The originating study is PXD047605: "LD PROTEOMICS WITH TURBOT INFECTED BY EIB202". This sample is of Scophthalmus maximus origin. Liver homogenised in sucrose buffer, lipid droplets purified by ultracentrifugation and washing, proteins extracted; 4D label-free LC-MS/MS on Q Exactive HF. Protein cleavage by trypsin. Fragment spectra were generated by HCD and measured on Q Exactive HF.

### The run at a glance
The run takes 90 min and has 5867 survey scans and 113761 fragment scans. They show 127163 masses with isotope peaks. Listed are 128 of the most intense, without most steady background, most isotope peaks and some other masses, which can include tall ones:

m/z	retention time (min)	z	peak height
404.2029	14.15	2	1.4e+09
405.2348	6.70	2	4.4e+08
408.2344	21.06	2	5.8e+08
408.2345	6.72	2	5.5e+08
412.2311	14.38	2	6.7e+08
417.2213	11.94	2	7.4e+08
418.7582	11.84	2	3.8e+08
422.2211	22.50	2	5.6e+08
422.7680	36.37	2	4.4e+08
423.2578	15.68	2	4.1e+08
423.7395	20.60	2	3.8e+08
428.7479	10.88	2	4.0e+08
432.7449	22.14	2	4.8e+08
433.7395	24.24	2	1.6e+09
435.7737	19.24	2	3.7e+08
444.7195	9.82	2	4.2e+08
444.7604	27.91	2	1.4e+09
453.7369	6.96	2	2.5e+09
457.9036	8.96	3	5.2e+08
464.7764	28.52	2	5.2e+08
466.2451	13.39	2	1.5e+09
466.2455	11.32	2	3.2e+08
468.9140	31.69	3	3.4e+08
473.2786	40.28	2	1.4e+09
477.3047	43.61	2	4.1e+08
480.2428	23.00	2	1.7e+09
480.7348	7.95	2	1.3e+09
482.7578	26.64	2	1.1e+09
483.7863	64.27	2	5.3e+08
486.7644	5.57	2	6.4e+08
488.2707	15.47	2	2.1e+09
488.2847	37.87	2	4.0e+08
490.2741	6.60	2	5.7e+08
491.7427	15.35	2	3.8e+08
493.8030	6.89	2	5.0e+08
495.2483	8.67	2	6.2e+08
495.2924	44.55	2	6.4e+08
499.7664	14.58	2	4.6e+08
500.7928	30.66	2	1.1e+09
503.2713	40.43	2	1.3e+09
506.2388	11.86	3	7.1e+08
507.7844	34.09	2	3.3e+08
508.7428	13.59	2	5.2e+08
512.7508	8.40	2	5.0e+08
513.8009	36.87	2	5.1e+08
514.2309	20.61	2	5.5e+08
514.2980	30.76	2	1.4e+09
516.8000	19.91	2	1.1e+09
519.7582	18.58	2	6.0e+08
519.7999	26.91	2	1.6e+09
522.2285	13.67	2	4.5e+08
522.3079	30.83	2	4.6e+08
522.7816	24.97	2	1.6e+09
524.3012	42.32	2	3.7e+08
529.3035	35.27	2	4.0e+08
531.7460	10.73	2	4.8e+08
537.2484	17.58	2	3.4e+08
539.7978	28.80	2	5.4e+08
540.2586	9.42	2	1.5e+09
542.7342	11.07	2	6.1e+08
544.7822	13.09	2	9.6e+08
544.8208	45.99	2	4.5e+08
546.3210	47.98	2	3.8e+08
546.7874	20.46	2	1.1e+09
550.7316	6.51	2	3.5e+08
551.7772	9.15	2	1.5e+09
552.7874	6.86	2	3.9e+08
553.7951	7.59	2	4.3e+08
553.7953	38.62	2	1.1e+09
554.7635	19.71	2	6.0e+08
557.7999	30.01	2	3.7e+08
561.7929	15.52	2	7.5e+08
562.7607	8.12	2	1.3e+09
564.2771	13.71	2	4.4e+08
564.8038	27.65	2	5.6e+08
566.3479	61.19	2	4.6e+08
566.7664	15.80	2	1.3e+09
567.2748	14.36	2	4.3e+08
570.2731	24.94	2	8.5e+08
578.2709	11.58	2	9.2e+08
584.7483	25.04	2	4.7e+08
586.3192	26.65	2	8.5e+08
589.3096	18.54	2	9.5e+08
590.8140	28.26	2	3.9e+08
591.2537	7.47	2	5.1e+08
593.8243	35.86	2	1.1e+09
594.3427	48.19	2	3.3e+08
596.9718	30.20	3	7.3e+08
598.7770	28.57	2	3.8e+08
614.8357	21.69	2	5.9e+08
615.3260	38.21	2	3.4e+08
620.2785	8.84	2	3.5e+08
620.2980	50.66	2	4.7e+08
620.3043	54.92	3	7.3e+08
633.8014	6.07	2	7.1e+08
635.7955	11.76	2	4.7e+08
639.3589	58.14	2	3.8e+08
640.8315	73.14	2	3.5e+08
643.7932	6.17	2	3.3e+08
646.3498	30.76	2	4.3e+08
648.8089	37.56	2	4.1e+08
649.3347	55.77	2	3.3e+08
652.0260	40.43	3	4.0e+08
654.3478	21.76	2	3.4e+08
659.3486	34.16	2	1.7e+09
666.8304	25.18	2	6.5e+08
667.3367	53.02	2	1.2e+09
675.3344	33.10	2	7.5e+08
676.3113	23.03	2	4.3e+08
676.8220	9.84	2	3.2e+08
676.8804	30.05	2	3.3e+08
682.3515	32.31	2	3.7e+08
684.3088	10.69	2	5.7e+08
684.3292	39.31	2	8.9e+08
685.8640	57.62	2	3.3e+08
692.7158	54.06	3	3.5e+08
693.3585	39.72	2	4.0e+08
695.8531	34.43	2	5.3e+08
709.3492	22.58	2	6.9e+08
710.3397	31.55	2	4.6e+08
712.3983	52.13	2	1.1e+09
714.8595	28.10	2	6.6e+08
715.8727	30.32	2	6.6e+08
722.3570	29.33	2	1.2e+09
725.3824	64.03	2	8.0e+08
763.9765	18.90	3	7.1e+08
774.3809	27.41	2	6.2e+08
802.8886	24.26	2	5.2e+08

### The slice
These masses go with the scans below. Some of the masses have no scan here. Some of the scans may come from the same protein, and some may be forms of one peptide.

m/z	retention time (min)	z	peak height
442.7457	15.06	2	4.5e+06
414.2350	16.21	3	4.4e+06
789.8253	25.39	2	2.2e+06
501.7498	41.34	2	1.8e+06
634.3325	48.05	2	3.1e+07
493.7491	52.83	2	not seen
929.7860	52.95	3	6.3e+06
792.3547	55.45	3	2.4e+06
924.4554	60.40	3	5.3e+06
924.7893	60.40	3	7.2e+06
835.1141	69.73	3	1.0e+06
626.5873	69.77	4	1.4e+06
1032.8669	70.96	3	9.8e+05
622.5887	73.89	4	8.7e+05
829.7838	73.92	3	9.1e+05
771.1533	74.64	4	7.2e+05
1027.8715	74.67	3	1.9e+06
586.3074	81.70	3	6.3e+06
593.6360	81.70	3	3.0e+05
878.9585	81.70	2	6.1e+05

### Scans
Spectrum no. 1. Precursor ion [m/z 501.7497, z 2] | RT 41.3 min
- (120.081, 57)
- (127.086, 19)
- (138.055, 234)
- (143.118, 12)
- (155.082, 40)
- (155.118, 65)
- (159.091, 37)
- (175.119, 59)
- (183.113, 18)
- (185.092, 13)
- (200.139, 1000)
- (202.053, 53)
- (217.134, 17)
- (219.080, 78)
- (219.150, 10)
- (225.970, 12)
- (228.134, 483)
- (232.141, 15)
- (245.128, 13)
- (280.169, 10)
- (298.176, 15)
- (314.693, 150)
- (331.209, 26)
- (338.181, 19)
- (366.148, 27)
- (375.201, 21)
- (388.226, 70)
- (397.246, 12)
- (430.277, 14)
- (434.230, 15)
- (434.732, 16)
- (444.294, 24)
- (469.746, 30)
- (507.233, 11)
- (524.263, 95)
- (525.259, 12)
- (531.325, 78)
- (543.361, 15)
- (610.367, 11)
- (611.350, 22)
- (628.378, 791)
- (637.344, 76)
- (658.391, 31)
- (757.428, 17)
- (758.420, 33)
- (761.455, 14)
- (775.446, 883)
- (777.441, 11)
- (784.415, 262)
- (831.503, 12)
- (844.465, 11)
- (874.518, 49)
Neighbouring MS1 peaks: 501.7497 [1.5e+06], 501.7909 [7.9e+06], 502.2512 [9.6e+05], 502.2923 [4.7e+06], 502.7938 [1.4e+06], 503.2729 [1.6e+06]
Assigned peaks:
m/z 175.119: y1
m/z 338.181: y2
m/z 524.263: y3
m/z 637.344: y4
m/z 784.415: y5
m/z 219.080: b2
m/z 366.148: b3
m/z 507.233: y3-NH3
m/z 155.082: b2-CH4SO
m/z 469.746: precursor-CH4SO^2
m/z 120.081: F immonium
m/z 159.091: W immonium
Plausible peptides:
1. AM(+15.99)FIWYR, highly likely, 90%
Source protein: 4-aminobutyrate aminotransferase, mitochondrial (abat, A0A8D3D0W6)

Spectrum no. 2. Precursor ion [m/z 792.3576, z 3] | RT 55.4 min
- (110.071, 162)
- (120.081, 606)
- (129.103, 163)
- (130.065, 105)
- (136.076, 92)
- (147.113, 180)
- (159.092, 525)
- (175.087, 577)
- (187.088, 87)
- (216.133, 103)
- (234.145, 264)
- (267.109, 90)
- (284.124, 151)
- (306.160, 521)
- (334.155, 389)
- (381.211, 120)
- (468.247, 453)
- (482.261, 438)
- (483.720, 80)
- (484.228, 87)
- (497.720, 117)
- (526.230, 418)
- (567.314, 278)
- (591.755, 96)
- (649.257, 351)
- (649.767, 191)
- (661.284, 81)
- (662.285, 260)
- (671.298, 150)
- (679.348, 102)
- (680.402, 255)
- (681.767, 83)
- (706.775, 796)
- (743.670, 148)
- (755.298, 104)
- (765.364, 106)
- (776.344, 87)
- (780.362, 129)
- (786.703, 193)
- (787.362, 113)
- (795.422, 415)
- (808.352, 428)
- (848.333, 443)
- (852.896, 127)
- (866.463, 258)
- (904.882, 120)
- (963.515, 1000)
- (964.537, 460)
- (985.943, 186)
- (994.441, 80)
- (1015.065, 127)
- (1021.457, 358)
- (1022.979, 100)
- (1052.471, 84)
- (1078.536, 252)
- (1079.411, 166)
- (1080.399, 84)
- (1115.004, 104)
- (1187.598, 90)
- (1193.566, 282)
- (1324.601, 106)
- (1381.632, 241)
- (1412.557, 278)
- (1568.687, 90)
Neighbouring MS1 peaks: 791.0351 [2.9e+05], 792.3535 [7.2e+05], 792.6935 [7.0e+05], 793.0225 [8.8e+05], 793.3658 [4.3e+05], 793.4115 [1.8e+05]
Assigned peaks:
m/z 147.113: y1
m/z 234.145: y2
m/z 381.211: y3
m/z 468.247: y4
m/z 567.314: y5
m/z 680.402: y6
m/z 795.422: y7
m/z 866.463: y8
m/z 963.515: y9
m/z 482.261: y9^2
m/z 1078.536: y10
m/z 1193.566: y11
m/z 1324.601: y12
m/z 1381.632: y13
m/z 852.896: y15^2
m/z 985.943: y17^2
m/z 1021.457: y18^2
m/z 334.155: b2
m/z 671.298: b5
m/z 808.352: b6
m/z 994.441: b7
m/z 497.720: b7^2
m/z 526.230: b8^2
m/z 591.755: b9^2
m/z 649.257: b10^2
m/z 1412.557: b11
m/z 706.775: b11^2
m/z 755.298: b12^2
m/z 848.333: b14^2
m/z 904.882: b15^2
m/z 129.103: y1-H2O
m/z 216.133: y2-H2O
m/z 306.160: a2
m/z 780.362: a6
m/z 267.109: internal HE
m/z 284.124: internal DPA
m/z 110.071: H immonium
m/z 120.081: F immonium
m/z 159.092: W immonium
Plausible peptides:
1. FWAHEHWGMDDPADIVSFSK, almost certain, 99%
Source protein: 4-aminobutyrate aminotransferase, mitochondrial (abat, A0A8D3D0W6)

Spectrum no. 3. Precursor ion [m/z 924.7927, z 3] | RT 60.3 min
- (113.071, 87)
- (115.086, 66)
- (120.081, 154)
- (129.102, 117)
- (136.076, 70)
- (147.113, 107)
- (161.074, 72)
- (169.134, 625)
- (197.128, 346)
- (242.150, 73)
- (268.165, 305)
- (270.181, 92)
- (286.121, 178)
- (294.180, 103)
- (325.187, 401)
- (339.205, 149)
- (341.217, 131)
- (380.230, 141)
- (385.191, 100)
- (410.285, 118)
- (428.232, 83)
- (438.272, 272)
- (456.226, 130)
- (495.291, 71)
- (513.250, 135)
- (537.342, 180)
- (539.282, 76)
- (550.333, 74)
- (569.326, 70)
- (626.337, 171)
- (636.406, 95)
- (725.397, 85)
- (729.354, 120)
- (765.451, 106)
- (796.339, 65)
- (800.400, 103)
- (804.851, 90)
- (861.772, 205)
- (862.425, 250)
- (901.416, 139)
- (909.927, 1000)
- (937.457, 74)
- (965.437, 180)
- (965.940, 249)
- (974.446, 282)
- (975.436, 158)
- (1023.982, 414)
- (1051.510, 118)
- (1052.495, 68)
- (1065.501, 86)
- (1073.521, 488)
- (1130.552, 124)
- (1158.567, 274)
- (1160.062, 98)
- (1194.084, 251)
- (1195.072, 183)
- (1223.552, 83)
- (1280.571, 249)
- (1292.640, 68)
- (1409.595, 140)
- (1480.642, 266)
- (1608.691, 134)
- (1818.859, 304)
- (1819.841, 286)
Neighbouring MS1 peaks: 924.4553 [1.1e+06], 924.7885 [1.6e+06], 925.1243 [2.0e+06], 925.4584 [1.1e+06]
Assigned peaks:
m/z 147.113: y1
m/z 294.180: y2
m/z 729.354: y6
m/z 800.400: y7
m/z 937.457: y8
m/z 1051.510: y9
m/z 1223.552: y11
m/z 1280.571: y12
m/z 1409.595: y13
m/z 1480.642: y14
m/z 1608.691: y15
m/z 804.851: y15^2
m/z 1818.859: y17
m/z 909.927: y17^2
m/z 974.446: y18^2
m/z 1023.982: y19^2
m/z 1073.521: y20^2
m/z 1158.567: y22^2
m/z 1194.084: y23^2
m/z 861.772: y25^3
m/z 286.121: b3
m/z 385.191: b4
m/z 456.226: b5
m/z 513.250: b6
m/z 626.337: b7
m/z 725.397: b8
m/z 1065.501: b22^2
m/z 129.102: y1-H2O
m/z 796.339: y15-NH3^2
m/z 901.416: y17-NH3^2
m/z 965.437: y18-H2O^2
m/z 965.940: y18-NH3^2
m/z 161.074: a2
m/z 428.232: a5
m/z 169.134: internal PV-CO
m/z 197.128: internal PV
m/z 242.150: internal IQ
m/z 268.165: internal PVA
m/z 270.181: internal GIV
m/z 325.187: internal PVAG
m/z 339.205: internal PIQ
m/z 341.217: internal VAGI
m/z 438.272: internal PVAGI
m/z 537.342: internal PVAGIV
m/z 539.282: internal PIQAE
m/z 120.081: F immonium
Plausible peptides:
1. GMPVAGIVVEPIQAEGGDNHASSNFFK as its M+1 isotope, almost certain, 99%
Source protein: 4-aminobutyrate aminotransferase, mitochondrial (abat, A0A8D3D0W6)

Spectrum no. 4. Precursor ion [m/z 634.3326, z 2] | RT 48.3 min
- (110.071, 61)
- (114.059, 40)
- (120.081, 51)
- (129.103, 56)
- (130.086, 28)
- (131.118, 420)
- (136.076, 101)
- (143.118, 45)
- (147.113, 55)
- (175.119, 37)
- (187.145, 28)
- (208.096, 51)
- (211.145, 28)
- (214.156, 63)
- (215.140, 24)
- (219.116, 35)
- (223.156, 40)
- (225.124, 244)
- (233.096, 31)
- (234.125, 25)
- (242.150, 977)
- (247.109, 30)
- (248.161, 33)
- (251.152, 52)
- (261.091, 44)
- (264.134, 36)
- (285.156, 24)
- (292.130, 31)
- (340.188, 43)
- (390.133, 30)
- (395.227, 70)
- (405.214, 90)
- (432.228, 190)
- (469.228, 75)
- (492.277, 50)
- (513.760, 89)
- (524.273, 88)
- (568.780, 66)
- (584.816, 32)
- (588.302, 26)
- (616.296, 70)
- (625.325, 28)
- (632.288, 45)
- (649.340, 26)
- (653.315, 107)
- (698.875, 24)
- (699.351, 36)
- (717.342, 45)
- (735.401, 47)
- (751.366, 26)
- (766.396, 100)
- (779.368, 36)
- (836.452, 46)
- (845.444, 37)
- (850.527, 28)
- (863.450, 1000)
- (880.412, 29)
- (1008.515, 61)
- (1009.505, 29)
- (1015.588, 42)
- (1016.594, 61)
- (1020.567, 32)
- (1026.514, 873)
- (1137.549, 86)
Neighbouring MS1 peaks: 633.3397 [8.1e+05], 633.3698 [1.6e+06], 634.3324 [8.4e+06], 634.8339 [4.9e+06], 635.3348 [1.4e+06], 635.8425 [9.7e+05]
Assigned peaks:
m/z 147.113: y1
m/z 248.161: y2
m/z 395.227: y3
m/z 524.273: y4
m/z 653.315: y5
m/z 766.396: y6
m/z 863.450: y7
m/z 432.228: y7^2
m/z 1026.514: y8
m/z 513.760: y8^2
m/z 242.150: b2
m/z 405.214: b3
m/z 129.103: y1-H2O
m/z 130.086: y1-NH3
m/z 845.444: y7-H2O
m/z 1137.549: y9-NH3
m/z 568.780: y9-H2O^2
m/z 225.124: b2-NH3
m/z 214.156: a2
m/z 625.325: precursor-H2O^2
m/z 211.145: internal PL
m/z 264.134: internal QY-CO
m/z 292.130: internal QY
m/z 340.188: internal PLE
m/z 469.228: internal PLEE
m/z 616.296: internal PLEEF
m/z 717.342: internal PLEEFT
m/z 120.081: F immonium
m/z 136.076: Y immonium
Plausible peptides:
1. LQYPLEEFTK, almost certain, 99%
Source protein: 4-aminobutyrate aminotransferase, mitochondrial (abat, A0A8D3D0W6)

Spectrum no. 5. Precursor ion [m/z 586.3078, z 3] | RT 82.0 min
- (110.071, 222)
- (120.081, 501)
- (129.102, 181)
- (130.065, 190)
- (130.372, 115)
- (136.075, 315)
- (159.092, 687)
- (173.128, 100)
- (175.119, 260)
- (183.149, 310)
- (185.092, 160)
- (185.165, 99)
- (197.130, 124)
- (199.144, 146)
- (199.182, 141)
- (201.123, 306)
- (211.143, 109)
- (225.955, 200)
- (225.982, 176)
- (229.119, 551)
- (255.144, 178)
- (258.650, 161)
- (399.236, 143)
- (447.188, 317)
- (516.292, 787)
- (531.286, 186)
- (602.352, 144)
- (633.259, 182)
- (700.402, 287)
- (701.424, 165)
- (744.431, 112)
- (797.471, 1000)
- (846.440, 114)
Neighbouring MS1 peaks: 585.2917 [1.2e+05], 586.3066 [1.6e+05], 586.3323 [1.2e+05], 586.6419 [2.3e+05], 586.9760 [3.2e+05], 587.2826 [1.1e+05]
Assigned peaks:
m/z 175.119: y1
m/z 516.292: y4
m/z 258.650: y4^2
m/z 797.471: y7
m/z 399.236: y7^2
m/z 229.119: b2
m/z 255.144: y2-NH3
m/z 201.123: a2
m/z 183.149: internal PI-CO
m/z 185.092: internal PS
m/z 197.130: internal VP
m/z 211.143: internal PI
m/z 447.188: internal PSFD
m/z 120.081: F immonium
m/z 159.092: W immonium
Plausible peptides:
1. LDVPSFDWPIAPFPR, highly likely, 90%
Source protein: 4-aminobutyrate aminotransferase, mitochondrial (abat, A0A8D3D0W6)

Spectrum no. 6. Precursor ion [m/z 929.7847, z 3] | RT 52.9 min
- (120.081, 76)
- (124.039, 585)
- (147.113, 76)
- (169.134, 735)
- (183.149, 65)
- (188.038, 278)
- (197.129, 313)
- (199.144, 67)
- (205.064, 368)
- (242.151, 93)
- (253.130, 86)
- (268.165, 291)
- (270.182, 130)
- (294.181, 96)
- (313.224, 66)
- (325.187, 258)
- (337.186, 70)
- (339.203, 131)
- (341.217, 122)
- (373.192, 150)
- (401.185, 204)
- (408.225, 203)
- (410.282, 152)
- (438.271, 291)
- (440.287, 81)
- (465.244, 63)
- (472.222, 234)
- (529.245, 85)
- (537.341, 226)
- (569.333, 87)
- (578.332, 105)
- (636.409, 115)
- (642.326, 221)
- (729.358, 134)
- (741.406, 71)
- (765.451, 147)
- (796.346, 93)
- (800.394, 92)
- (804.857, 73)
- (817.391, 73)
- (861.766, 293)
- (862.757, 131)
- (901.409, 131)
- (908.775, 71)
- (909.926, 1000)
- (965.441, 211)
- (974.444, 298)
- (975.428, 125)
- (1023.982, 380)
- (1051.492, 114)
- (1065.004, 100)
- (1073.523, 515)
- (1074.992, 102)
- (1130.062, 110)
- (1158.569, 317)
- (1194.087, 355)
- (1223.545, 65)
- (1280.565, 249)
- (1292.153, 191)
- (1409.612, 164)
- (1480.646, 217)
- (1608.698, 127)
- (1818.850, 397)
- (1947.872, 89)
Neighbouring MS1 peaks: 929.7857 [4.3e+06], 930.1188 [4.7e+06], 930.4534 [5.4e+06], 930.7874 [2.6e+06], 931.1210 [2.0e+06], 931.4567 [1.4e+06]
Assigned peaks:
m/z 147.113: y1
m/z 294.181: y2
m/z 729.358: y6
m/z 800.394: y7
m/z 1051.492: y9
m/z 1223.545: y11
m/z 1280.565: y12
m/z 1409.612: y13
m/z 1480.646: y14
m/z 1608.698: y15
m/z 804.857: y15^2
m/z 1818.850: y17
m/z 909.926: y17^2
m/z 1947.872: y18
m/z 974.444: y18^2
m/z 1023.982: y19^2
m/z 1130.062: y21^2
m/z 1158.569: y22^2
m/z 1194.087: y23^2
m/z 1292.153: y25^2
m/z 861.766: y25^3
m/z 205.064: b2
m/z 401.185: b4
m/z 472.222: b5
m/z 529.245: b6
m/z 642.326: b7
m/z 1073.523: b22^2
m/z 796.346: y15-NH3^2
m/z 901.409: y17-NH3^2
m/z 965.441: y18-H2O^2
m/z 337.186: b4-CH4SO
m/z 408.225: b5-CH4SO
m/z 465.244: b6-CH4SO
m/z 578.332: b7-CH4SO
m/z 1065.004: b22-NH3^2
m/z 373.192: a4
m/z 169.134: internal PV-CO
m/z 197.129: internal PV
m/z 199.144: internal VV
m/z 242.151: internal IQ
m/z 268.165: internal PVA
m/z 270.182: internal GIV
m/z 325.187: internal PVAG
m/z 339.203: internal PIQ
m/z 341.217: internal VAGI
m/z 438.271: internal PVAGI
m/z 537.341: internal PVAGIV
m/z 120.081: F immonium
Plausible peptides:
1. GM(+15.99)PVAGIVVEPIQAEGGDNHASSNFFK, almost certain, 98%
Source protein: 4-aminobutyrate aminotransferase, mitochondrial (abat, A0A8D3D0W6)

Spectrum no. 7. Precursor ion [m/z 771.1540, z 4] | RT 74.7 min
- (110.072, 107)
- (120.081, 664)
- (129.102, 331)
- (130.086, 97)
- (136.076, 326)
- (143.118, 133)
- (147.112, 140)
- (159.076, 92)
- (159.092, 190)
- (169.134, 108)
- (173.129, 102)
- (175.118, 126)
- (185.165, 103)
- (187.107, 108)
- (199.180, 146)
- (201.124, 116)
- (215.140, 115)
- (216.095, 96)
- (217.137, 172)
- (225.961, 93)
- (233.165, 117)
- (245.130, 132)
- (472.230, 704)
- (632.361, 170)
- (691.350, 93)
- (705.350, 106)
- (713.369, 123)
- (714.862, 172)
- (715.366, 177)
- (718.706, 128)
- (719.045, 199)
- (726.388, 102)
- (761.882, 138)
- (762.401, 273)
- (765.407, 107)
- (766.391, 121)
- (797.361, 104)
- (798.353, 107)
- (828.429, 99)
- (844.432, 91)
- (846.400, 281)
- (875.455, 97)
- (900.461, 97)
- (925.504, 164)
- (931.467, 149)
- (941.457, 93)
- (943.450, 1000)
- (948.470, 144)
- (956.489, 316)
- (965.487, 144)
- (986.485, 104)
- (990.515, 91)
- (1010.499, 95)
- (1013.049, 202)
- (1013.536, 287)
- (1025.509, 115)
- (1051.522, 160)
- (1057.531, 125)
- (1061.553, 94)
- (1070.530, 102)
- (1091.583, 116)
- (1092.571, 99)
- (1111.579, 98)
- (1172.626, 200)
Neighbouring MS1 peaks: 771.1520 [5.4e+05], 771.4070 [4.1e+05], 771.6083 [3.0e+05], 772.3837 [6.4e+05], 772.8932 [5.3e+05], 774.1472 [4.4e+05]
Assigned peaks:
m/z 147.112: y1
m/z 846.400: y7
m/z 943.450: y8
m/z 472.230: y8^2
m/z 1091.583: y20^2
m/z 245.130: b2
m/z 956.489: b18^2
m/z 129.102: y1-H2O
m/z 130.086: y1-NH3
m/z 217.137: a2
m/z 766.391: precursor-H2O^4
m/z 120.081: F immonium
Plausible peptides:
1. LMTDPNNLSAFVNRPALGILPPENFPDK as its M+1 isotope, highly likely, 90%
Source protein: 4-aminobutyrate aminotransferase, mitochondrial (abat, A0A8D3D0W6)

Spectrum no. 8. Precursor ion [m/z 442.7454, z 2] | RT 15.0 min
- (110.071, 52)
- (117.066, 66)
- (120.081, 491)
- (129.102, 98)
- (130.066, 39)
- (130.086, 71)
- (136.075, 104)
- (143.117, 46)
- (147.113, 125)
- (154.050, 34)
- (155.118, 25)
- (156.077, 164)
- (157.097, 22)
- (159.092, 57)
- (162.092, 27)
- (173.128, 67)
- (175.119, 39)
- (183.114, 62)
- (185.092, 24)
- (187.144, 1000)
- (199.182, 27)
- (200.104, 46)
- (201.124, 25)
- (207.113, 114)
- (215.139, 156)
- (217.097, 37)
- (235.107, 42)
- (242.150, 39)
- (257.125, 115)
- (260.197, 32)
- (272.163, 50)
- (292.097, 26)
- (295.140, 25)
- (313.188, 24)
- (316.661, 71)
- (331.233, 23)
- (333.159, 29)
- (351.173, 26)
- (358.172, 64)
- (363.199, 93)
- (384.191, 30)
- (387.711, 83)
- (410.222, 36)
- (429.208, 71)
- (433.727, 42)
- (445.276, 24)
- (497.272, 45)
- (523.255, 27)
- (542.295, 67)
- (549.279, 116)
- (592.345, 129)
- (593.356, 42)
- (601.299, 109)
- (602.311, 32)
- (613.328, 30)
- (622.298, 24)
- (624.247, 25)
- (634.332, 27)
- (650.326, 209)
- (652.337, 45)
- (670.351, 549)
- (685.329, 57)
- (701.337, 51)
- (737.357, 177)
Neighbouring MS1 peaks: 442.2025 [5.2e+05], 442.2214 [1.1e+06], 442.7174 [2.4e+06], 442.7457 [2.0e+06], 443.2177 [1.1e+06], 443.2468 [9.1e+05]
Assigned peaks:
m/z 156.077: y1
m/z 257.125: y2
m/z 358.172: y3
m/z 429.208: y4
m/z 542.295: y5
m/z 613.328: y6
m/z 670.351: y7
m/z 215.139: b2
m/z 272.163: b3
m/z 652.337: y7-H2O
m/z 187.144: a2
m/z 242.150: internal IGA
m/z 313.188: internal GALA
m/z 110.071: H immonium
Plausible peptides:
1. TIGALATTH, almost certain, 99%
Source protein: 4-aminobutyrate aminotransferase, mitochondrial (abat, A0A8D3D0W6)

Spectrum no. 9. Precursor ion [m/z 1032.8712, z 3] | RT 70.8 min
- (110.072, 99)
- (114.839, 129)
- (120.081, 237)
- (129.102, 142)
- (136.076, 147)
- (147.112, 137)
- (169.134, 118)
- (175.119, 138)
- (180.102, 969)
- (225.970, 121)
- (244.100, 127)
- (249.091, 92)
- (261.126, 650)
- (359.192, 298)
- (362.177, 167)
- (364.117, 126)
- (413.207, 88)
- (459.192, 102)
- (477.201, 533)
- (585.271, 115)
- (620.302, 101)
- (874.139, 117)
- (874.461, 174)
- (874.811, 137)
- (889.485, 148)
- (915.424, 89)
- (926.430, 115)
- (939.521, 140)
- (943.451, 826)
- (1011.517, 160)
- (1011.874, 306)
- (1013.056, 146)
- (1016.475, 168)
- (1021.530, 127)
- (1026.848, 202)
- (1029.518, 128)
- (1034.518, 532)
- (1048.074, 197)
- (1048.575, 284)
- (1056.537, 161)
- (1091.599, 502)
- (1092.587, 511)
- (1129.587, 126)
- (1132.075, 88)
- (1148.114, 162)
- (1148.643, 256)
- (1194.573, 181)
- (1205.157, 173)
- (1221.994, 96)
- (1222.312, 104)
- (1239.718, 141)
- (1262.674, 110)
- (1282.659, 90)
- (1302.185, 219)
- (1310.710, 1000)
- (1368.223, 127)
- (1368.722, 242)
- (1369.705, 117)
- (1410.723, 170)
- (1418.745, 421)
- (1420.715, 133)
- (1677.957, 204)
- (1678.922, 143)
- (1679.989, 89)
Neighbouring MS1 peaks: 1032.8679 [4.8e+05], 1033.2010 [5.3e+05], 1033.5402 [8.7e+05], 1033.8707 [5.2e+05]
Assigned peaks:
m/z 147.112: y1
m/z 359.192: y3
m/z 180.102: y3^2
m/z 620.302: y5
m/z 943.451: y8
m/z 1056.537: y9
m/z 889.485: y16^2
m/z 1048.074: y19^2
m/z 1091.599: y20^2
m/z 1148.114: y21^2
m/z 1205.157: y22^2
m/z 1310.710: y24^2
m/z 1368.223: y25^2
m/z 1418.745: y26^2
m/z 261.126: b2
m/z 362.177: b3
m/z 477.201: b4
m/z 915.424: b8
m/z 1369.705: b25^2
m/z 129.102: y1-H2O
m/z 926.430: y8-NH3
m/z 1302.185: y24-NH3^2
m/z 413.207: b4-CH4SO
m/z 459.192: b4-H2O
m/z 1026.848: precursor-H2O^3
m/z 249.091: internal M(+15.99)T
m/z 364.117: internal M(+15.99)TD
m/z 585.271: internal PPENF
m/z 120.081: F immonium
m/z 1048.575: y19^2+i
m/z 1368.722: y25^2+i
Plausible peptides:
1. LM(+15.99)TDPNNLSAFVNRPALGILPPENFPDK, highly likely, 90%
Source protein: 4-aminobutyrate aminotransferase, mitochondrial (abat, A0A8D3D0W6)

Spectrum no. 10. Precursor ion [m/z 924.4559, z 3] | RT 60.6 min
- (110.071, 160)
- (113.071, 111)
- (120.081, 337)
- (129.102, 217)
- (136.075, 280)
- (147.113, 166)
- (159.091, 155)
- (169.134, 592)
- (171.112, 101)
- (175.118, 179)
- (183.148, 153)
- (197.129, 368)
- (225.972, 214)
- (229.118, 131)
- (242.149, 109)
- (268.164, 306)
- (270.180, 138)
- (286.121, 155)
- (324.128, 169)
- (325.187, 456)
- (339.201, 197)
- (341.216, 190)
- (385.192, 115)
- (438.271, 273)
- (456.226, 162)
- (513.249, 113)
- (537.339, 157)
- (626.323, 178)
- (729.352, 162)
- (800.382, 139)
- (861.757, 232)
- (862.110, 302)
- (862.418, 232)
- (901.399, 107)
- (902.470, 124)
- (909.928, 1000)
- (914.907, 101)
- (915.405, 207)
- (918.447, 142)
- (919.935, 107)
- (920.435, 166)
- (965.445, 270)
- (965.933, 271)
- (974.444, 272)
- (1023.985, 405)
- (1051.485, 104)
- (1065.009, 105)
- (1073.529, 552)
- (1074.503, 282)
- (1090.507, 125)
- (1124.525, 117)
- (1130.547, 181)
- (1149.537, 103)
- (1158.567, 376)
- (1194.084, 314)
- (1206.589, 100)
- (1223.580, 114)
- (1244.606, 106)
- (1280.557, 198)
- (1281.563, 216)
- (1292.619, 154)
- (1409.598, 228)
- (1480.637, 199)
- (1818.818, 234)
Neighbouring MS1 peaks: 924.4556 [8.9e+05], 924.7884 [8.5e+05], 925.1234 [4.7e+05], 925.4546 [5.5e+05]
Compared with scan 6, this peptide measures about 15.99 Da lighter. The peaks in common include that scan's y13, y14, y17, y17^2, y18^2, y19^2, y22^2 and y23^2. Shifted by that mass: scan 6's b4 to 385.192, b5 to 456.226, b6 to 513.249.
Assigned peaks:
m/z 147.113: y1
m/z 729.352: y6
m/z 800.382: y7
m/z 1051.485: y9
m/z 1280.557: y12
m/z 1409.598: y13
m/z 1480.637: y14
m/z 1818.818: y17
m/z 909.928: y17^2
m/z 974.444: y18^2
m/z 1023.985: y19^2
m/z 1073.529: y20^2
m/z 1158.567: y22^2
m/z 1194.084: y23^2
m/z 286.121: b3
m/z 385.192: b4
m/z 456.226: b5
m/z 513.249: b6
m/z 626.323: b7
m/z 129.102: y1-H2O
m/z 920.435: y8-NH3
m/z 901.399: y17-NH3^2
m/z 965.445: y18-H2O^2
m/z 965.933: y18-NH3^2
m/z 1065.009: y20-NH3^2
m/z 918.447: precursor-H2O^3
m/z 169.134: internal PV-CO
m/z 171.112: internal VA
m/z 197.129: internal PV
m/z 229.118: internal VE
m/z 242.149: internal IQ
m/z 268.164: internal PVA
m/z 270.180: internal GIV
m/z 325.187: internal PVAG
m/z 339.201: internal PIQ
m/z 341.216: internal VAGI
m/z 438.271: internal PVAGI
m/z 537.339: internal PVAGIV
m/z 110.071: H immonium
m/z 120.081: F immonium
m/z 1281.563: y12+i
Plausible peptides:
1. GMPVAGIVVEPIQAEGGDNHASSNFFK, almost certain, 99%
Source protein: 4-aminobutyrate aminotransferase, mitochondrial (abat, A0A8D3D0W6)

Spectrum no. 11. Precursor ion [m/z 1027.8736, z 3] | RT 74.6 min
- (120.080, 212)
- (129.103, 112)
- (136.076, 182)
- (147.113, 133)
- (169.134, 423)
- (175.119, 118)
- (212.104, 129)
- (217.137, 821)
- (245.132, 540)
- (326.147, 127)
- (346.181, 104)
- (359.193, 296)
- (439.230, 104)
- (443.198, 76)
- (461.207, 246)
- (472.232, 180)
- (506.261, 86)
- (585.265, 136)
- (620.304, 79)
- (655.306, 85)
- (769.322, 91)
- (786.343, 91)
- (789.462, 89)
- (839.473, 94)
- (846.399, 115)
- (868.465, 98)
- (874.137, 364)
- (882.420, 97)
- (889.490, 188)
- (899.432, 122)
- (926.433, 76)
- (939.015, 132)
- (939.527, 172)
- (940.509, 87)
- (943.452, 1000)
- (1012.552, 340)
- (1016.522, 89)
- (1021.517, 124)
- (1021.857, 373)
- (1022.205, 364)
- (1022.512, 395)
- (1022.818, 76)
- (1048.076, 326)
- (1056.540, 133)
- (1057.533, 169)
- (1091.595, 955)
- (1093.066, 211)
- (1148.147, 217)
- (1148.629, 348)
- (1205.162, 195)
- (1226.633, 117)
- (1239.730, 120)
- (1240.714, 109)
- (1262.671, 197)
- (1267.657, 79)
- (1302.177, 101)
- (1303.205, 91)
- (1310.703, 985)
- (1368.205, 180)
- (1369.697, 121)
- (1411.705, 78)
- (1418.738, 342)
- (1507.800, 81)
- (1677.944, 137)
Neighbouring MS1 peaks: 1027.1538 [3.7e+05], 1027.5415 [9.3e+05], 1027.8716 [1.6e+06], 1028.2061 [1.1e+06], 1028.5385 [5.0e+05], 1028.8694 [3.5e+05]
Assigned peaks:
m/z 147.113: y1
m/z 359.193: y3
m/z 506.261: y4
m/z 620.304: y5
m/z 846.399: y7
m/z 943.452: y8
m/z 472.232: y8^2
m/z 1056.540: y9
m/z 1226.633: y11
m/z 1507.800: y14
m/z 889.490: y16^2
m/z 939.015: y17^2
m/z 1012.552: y18^2
m/z 1048.076: y19^2
m/z 1091.595: y20^2
m/z 1205.162: y22^2
m/z 1310.703: y24^2
m/z 1368.205: y25^2
m/z 1418.738: y26^2
m/z 245.132: b2
m/z 346.181: b3
m/z 461.207: b4
m/z 786.343: b7
m/z 899.432: b8
m/z 129.103: y1-H2O
m/z 926.433: y8-NH3
m/z 1302.177: y24-NH3^2
m/z 443.198: b4-H2O
m/z 769.322: b7-NH3
m/z 217.137: a2
m/z 1021.857: precursor-NH3^3
m/z 212.104: internal PN
m/z 326.147: internal PNN
m/z 439.230: internal PNNL
m/z 585.265: internal PPENF
m/z 120.080: F immonium
Plausible peptides:
1. LMTDPNNLSAFVNRPALGILPPENFPDK as its M+1 isotope, almost certain, 99%
Source protein: 4-aminobutyrate aminotransferase, mitochondrial (abat, A0A8D3D0W6)

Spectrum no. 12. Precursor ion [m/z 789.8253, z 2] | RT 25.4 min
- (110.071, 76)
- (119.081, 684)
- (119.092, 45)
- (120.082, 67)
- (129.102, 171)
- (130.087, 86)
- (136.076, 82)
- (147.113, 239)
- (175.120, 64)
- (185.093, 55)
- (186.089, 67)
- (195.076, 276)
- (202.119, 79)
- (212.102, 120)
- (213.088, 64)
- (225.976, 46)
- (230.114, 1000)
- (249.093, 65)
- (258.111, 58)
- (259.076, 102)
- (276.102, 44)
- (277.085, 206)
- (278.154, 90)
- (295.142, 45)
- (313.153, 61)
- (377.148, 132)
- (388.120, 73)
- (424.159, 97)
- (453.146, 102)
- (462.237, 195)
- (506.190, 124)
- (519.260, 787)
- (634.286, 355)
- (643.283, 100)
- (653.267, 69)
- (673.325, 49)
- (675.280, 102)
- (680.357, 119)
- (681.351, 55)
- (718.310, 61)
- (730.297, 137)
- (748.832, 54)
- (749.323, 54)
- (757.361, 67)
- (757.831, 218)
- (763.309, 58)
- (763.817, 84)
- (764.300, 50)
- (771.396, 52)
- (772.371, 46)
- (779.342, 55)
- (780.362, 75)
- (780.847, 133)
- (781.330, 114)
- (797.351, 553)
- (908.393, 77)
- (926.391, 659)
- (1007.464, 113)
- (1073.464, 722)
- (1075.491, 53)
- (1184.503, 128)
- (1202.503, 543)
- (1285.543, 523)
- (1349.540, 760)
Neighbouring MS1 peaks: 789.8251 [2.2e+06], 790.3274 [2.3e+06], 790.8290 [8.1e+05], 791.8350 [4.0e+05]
Assigned peaks:
m/z 147.113: y1
m/z 278.154: y2
m/z 462.237: y4
m/z 519.260: y5
m/z 634.286: y6
m/z 797.351: y7
m/z 926.391: y8
m/z 1073.464: y9
m/z 1202.503: y10
m/z 1349.540: y11
m/z 675.280: y11^2
m/z 230.114: b2
m/z 377.148: b3
m/z 506.190: b4
m/z 653.267: b5
m/z 129.102: y1-H2O
m/z 130.087: y1-NH3
m/z 779.342: y7-H2O
m/z 908.393: y8-H2O
m/z 1184.503: y10-H2O
m/z 1285.543: y11-CH4SO
m/z 730.297: y12-H2O^2
m/z 212.102: b2-H2O
m/z 213.088: b2-NH3
m/z 313.153: b3-CH4SO
m/z 764.300: b6-H2O
m/z 202.119: a2
m/z 757.831: precursor-CH4SO^2
m/z 185.093: internal PS
m/z 259.076: internal M(+15.99)E-H2O
m/z 276.102: internal QM(+15.99)
m/z 277.085: internal M(+15.99)E
m/z 120.082: F immonium
m/z 136.076: Y immonium
Plausible peptides:
1. TQM(+15.99)EFEYDGPSMK, almost certain, 99%
Source protein: 4-aminobutyrate aminotransferase, mitochondrial (abat, A0A8D3D0W6)

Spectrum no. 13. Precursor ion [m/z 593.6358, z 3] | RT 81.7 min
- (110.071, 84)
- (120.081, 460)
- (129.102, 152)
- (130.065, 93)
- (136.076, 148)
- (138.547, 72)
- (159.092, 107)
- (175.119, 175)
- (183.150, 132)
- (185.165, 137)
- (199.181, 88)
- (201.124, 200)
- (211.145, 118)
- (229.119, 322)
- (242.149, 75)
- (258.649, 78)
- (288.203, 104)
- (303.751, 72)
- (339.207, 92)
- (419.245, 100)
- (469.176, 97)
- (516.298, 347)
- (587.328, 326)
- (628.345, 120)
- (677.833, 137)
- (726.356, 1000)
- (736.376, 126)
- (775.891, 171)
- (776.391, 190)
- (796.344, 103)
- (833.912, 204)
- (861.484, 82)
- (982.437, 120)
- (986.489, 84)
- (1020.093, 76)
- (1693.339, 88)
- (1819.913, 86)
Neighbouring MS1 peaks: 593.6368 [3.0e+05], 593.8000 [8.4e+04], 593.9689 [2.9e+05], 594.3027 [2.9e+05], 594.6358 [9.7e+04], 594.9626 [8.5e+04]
Compared with scan 5, the neutral mass is about 21.98 Da heavier. The peaks in common include that scan's b2, y1, y4 and y4^2.
Assigned peaks:
m/z 175.119: y1
m/z 419.245: y3
m/z 516.298: y4
m/z 258.649: y4^2
m/z 587.328: y5
m/z 677.833: y11^2
m/z 726.356: y12^2
m/z 775.891: y13^2
m/z 229.119: b2
m/z 796.344: b7
m/z 982.437: b8
m/z 201.124: a2
m/z 183.150: internal PI-CO
m/z 211.145: internal PI
m/z 120.081: F immonium
m/z 159.092: W immonium
m/z 776.391: y13^2+i
Plausible peptides:
1. LDVPSFDWPIAPFPR with a sodium ion in place of a proton (+21.982 Da) (unlocalised), highly likely, 90%
Source protein: 4-aminobutyrate aminotransferase, mitochondrial (abat, A0A8D3D0W6)

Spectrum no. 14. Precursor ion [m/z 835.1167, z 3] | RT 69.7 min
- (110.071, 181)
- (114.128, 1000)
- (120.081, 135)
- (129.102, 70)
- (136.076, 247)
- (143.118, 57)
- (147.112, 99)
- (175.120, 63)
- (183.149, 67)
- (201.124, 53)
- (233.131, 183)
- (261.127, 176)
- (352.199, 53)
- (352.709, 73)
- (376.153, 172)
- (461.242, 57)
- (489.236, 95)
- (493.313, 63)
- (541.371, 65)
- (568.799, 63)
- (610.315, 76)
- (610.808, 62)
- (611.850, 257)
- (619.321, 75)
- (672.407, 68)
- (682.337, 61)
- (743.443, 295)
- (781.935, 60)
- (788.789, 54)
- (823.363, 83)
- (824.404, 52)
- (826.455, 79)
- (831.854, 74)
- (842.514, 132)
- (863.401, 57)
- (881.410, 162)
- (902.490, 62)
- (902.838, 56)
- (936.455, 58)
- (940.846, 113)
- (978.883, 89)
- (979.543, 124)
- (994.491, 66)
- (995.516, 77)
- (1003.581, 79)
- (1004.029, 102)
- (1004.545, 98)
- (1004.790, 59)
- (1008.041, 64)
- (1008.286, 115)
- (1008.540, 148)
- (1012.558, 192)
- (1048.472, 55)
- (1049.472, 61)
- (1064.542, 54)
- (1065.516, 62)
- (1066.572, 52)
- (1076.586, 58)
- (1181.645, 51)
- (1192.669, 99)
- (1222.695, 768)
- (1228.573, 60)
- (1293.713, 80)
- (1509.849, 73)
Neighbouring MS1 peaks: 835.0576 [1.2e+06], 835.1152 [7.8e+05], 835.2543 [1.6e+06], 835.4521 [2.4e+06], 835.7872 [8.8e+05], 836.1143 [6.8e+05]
Assigned peaks:
m/z 147.112: y1
m/z 541.371: y5
m/z 1012.558: y9
m/z 1222.695: y11
m/z 611.850: y11^2
m/z 1509.849: y14
m/z 1008.041: y18^2
m/z 261.127: b2
m/z 376.153: b3
m/z 489.236: b4
m/z 881.410: b7
m/z 994.491: b8
m/z 129.102: y1-H2O
m/z 863.401: b7-H2O
m/z 233.131: a2
m/z 461.242: a4
m/z 110.071: H immonium
m/z 136.076: Y immonium
m/z 1008.540: y18^2+i
Plausible peptides:
1. M(+15.99)LDIYTQISSIPIGYNHPALLK, highly likely, 90%
Source protein: 4-aminobutyrate aminotransferase, mitochondrial (abat, A0A8D3D0W6)

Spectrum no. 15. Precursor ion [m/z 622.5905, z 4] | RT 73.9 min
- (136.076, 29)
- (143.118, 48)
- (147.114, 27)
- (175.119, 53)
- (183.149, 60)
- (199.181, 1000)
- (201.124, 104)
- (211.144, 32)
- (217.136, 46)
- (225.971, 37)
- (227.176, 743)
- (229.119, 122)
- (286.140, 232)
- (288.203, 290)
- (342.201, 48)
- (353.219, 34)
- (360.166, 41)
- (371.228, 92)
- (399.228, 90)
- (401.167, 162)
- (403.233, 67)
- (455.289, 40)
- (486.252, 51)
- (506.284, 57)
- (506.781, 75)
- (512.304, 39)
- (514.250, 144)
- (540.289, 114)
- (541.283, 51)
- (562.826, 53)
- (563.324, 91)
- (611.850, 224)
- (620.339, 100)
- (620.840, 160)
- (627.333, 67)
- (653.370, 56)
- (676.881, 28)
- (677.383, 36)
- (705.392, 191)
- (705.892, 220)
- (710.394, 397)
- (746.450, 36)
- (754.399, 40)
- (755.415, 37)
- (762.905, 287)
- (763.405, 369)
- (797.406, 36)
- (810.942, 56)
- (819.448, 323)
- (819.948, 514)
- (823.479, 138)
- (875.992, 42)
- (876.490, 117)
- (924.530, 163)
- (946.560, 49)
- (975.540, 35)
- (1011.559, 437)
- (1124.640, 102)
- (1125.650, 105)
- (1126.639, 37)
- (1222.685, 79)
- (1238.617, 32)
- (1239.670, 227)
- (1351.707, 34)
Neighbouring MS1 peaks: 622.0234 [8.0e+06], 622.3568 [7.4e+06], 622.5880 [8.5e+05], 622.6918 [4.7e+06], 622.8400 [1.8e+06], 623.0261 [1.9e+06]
Relative to scan 14, the neutral mass is about 16.00 Da lighter. Shared peaks include scan 14's y1, y11 and y11^2. Shifted by that mass: scan 14's b3 to 360.166.
Assigned peaks:
m/z 147.114: y1
m/z 506.781: y9^2
m/z 1125.650: y10
m/z 563.324: y10^2
m/z 1222.685: y11
m/z 611.850: y11^2
m/z 755.415: y14^2
m/z 875.992: y16^2
m/z 360.166: b3
m/z 217.136: a2
m/z 136.076: Y immonium
Plausible peptides:
1. MLDIYTQISSIPIGYNHPALLK, highly likely, 90%
Source protein: 4-aminobutyrate aminotransferase, mitochondrial (abat, A0A8D3D0W6)
Likely also present: ILIDGIDISTIGLHDLR (3+, m/z 622.02): y1 175.119, b2 227.176, y2 288.203, y3 403.233, b4 455.289, b5 512.304, y4 540.289, y5 653.370, y6 710.394, y7 823.479, y8 924.530, y9 1011.559, y10 1124.640, y11 1239.670

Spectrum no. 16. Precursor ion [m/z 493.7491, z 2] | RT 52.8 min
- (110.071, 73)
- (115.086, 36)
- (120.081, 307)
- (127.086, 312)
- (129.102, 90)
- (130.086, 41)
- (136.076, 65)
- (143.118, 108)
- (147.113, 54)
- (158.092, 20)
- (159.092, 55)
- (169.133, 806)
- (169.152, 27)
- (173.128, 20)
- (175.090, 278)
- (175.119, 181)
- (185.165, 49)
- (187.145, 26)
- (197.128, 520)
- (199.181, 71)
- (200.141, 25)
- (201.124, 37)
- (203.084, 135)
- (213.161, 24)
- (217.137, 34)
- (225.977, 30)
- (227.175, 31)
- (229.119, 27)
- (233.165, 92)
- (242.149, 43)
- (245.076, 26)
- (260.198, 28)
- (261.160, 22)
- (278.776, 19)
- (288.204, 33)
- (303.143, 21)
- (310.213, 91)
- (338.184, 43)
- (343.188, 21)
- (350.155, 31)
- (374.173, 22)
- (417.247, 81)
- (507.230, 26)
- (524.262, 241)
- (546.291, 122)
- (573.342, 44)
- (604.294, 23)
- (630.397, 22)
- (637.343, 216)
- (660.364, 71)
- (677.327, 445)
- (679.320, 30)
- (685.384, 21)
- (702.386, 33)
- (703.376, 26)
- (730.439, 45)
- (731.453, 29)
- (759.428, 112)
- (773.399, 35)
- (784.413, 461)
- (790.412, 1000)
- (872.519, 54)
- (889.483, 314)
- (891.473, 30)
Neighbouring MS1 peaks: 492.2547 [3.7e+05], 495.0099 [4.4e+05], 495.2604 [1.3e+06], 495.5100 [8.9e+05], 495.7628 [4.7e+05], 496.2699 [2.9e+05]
Against scan 1, the neutral mass is about 16.00 Da lighter. Recurring here: that scan's y1, y2, y3, y4 and y5. Moved by the same mass: that scan's b2 to 203.084, b3 to 350.155.
Assigned peaks:
m/z 175.119: y1
m/z 338.184: y2
m/z 524.262: y3
m/z 637.343: y4
m/z 784.413: y5
m/z 203.084: b2
m/z 350.155: b3
m/z 158.092: y1-NH3
m/z 507.230: y3-NH3
m/z 175.090: a2
m/z 120.081: F immonium
m/z 136.076: Y immonium
m/z 159.092: W immonium
Plausible peptides:
1. AMFIWYR, almost certain, 99%
Source protein: 4-aminobutyrate aminotransferase, mitochondrial (abat, A0A8D3D0W6)

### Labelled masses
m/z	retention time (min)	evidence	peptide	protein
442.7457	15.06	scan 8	TIGALATTH	abat
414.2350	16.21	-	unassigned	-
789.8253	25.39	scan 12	TQM(+15.99)EFEYDGPSMK	abat
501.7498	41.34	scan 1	AM(+15.99)FIWYR	abat
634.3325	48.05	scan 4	LQYPLEEFTK	abat
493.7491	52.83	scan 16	AMFIWYR	abat
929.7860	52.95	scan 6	GM(+15.99)PVAGIVVEPIQAEGGDNHASSNFFK	abat
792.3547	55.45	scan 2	FWAHEHWGMDDPADIVSFSK	abat
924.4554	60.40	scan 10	GMPVAGIVVEPIQAEGGDNHASSNFFK	abat
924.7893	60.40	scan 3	GMPVAGIVVEPIQAEGGDNHASSNFFK as its M+1 isotope	abat
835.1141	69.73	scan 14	M(+15.99)LDIYTQISSIPIGYNHPALLK	abat
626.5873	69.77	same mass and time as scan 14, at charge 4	M(+15.99)LDIYTQISSIPIGYNHPALLK	abat
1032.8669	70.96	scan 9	LM(+15.99)TDPNNLSAFVNRPALGILPPENFPDK	abat
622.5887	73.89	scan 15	MLDIYTQISSIPIGYNHPALLK	abat
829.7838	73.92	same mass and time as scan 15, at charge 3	MLDIYTQISSIPIGYNHPALLK	abat
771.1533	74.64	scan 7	LMTDPNNLSAFVNRPALGILPPENFPDK as its M+1 isotope	abat
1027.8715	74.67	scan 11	LMTDPNNLSAFVNRPALGILPPENFPDK as its M+1 isotope	abat
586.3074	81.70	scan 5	LDVPSFDWPIAPFPR	abat
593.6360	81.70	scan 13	LDVPSFDWPIAPFPR with a sodium ion in place of a proton (+21.982 Da) (unlocalised)	abat
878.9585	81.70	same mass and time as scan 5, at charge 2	LDVPSFDWPIAPFPR	abat

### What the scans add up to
- Scans 1, 2, 3, 4, 5, 6, 7, 8, 9, 10, 11, 12, 13, 14, 15 and 16: 9 peptides of 4-aminobutyrate aminotransferase, mitochondrial (abat, A0A8D3D0W6). These scans cover residues 99-111, 157-206, 238-244, 285-293, 300-324, 348-374 and 402-421 of its 564 residues.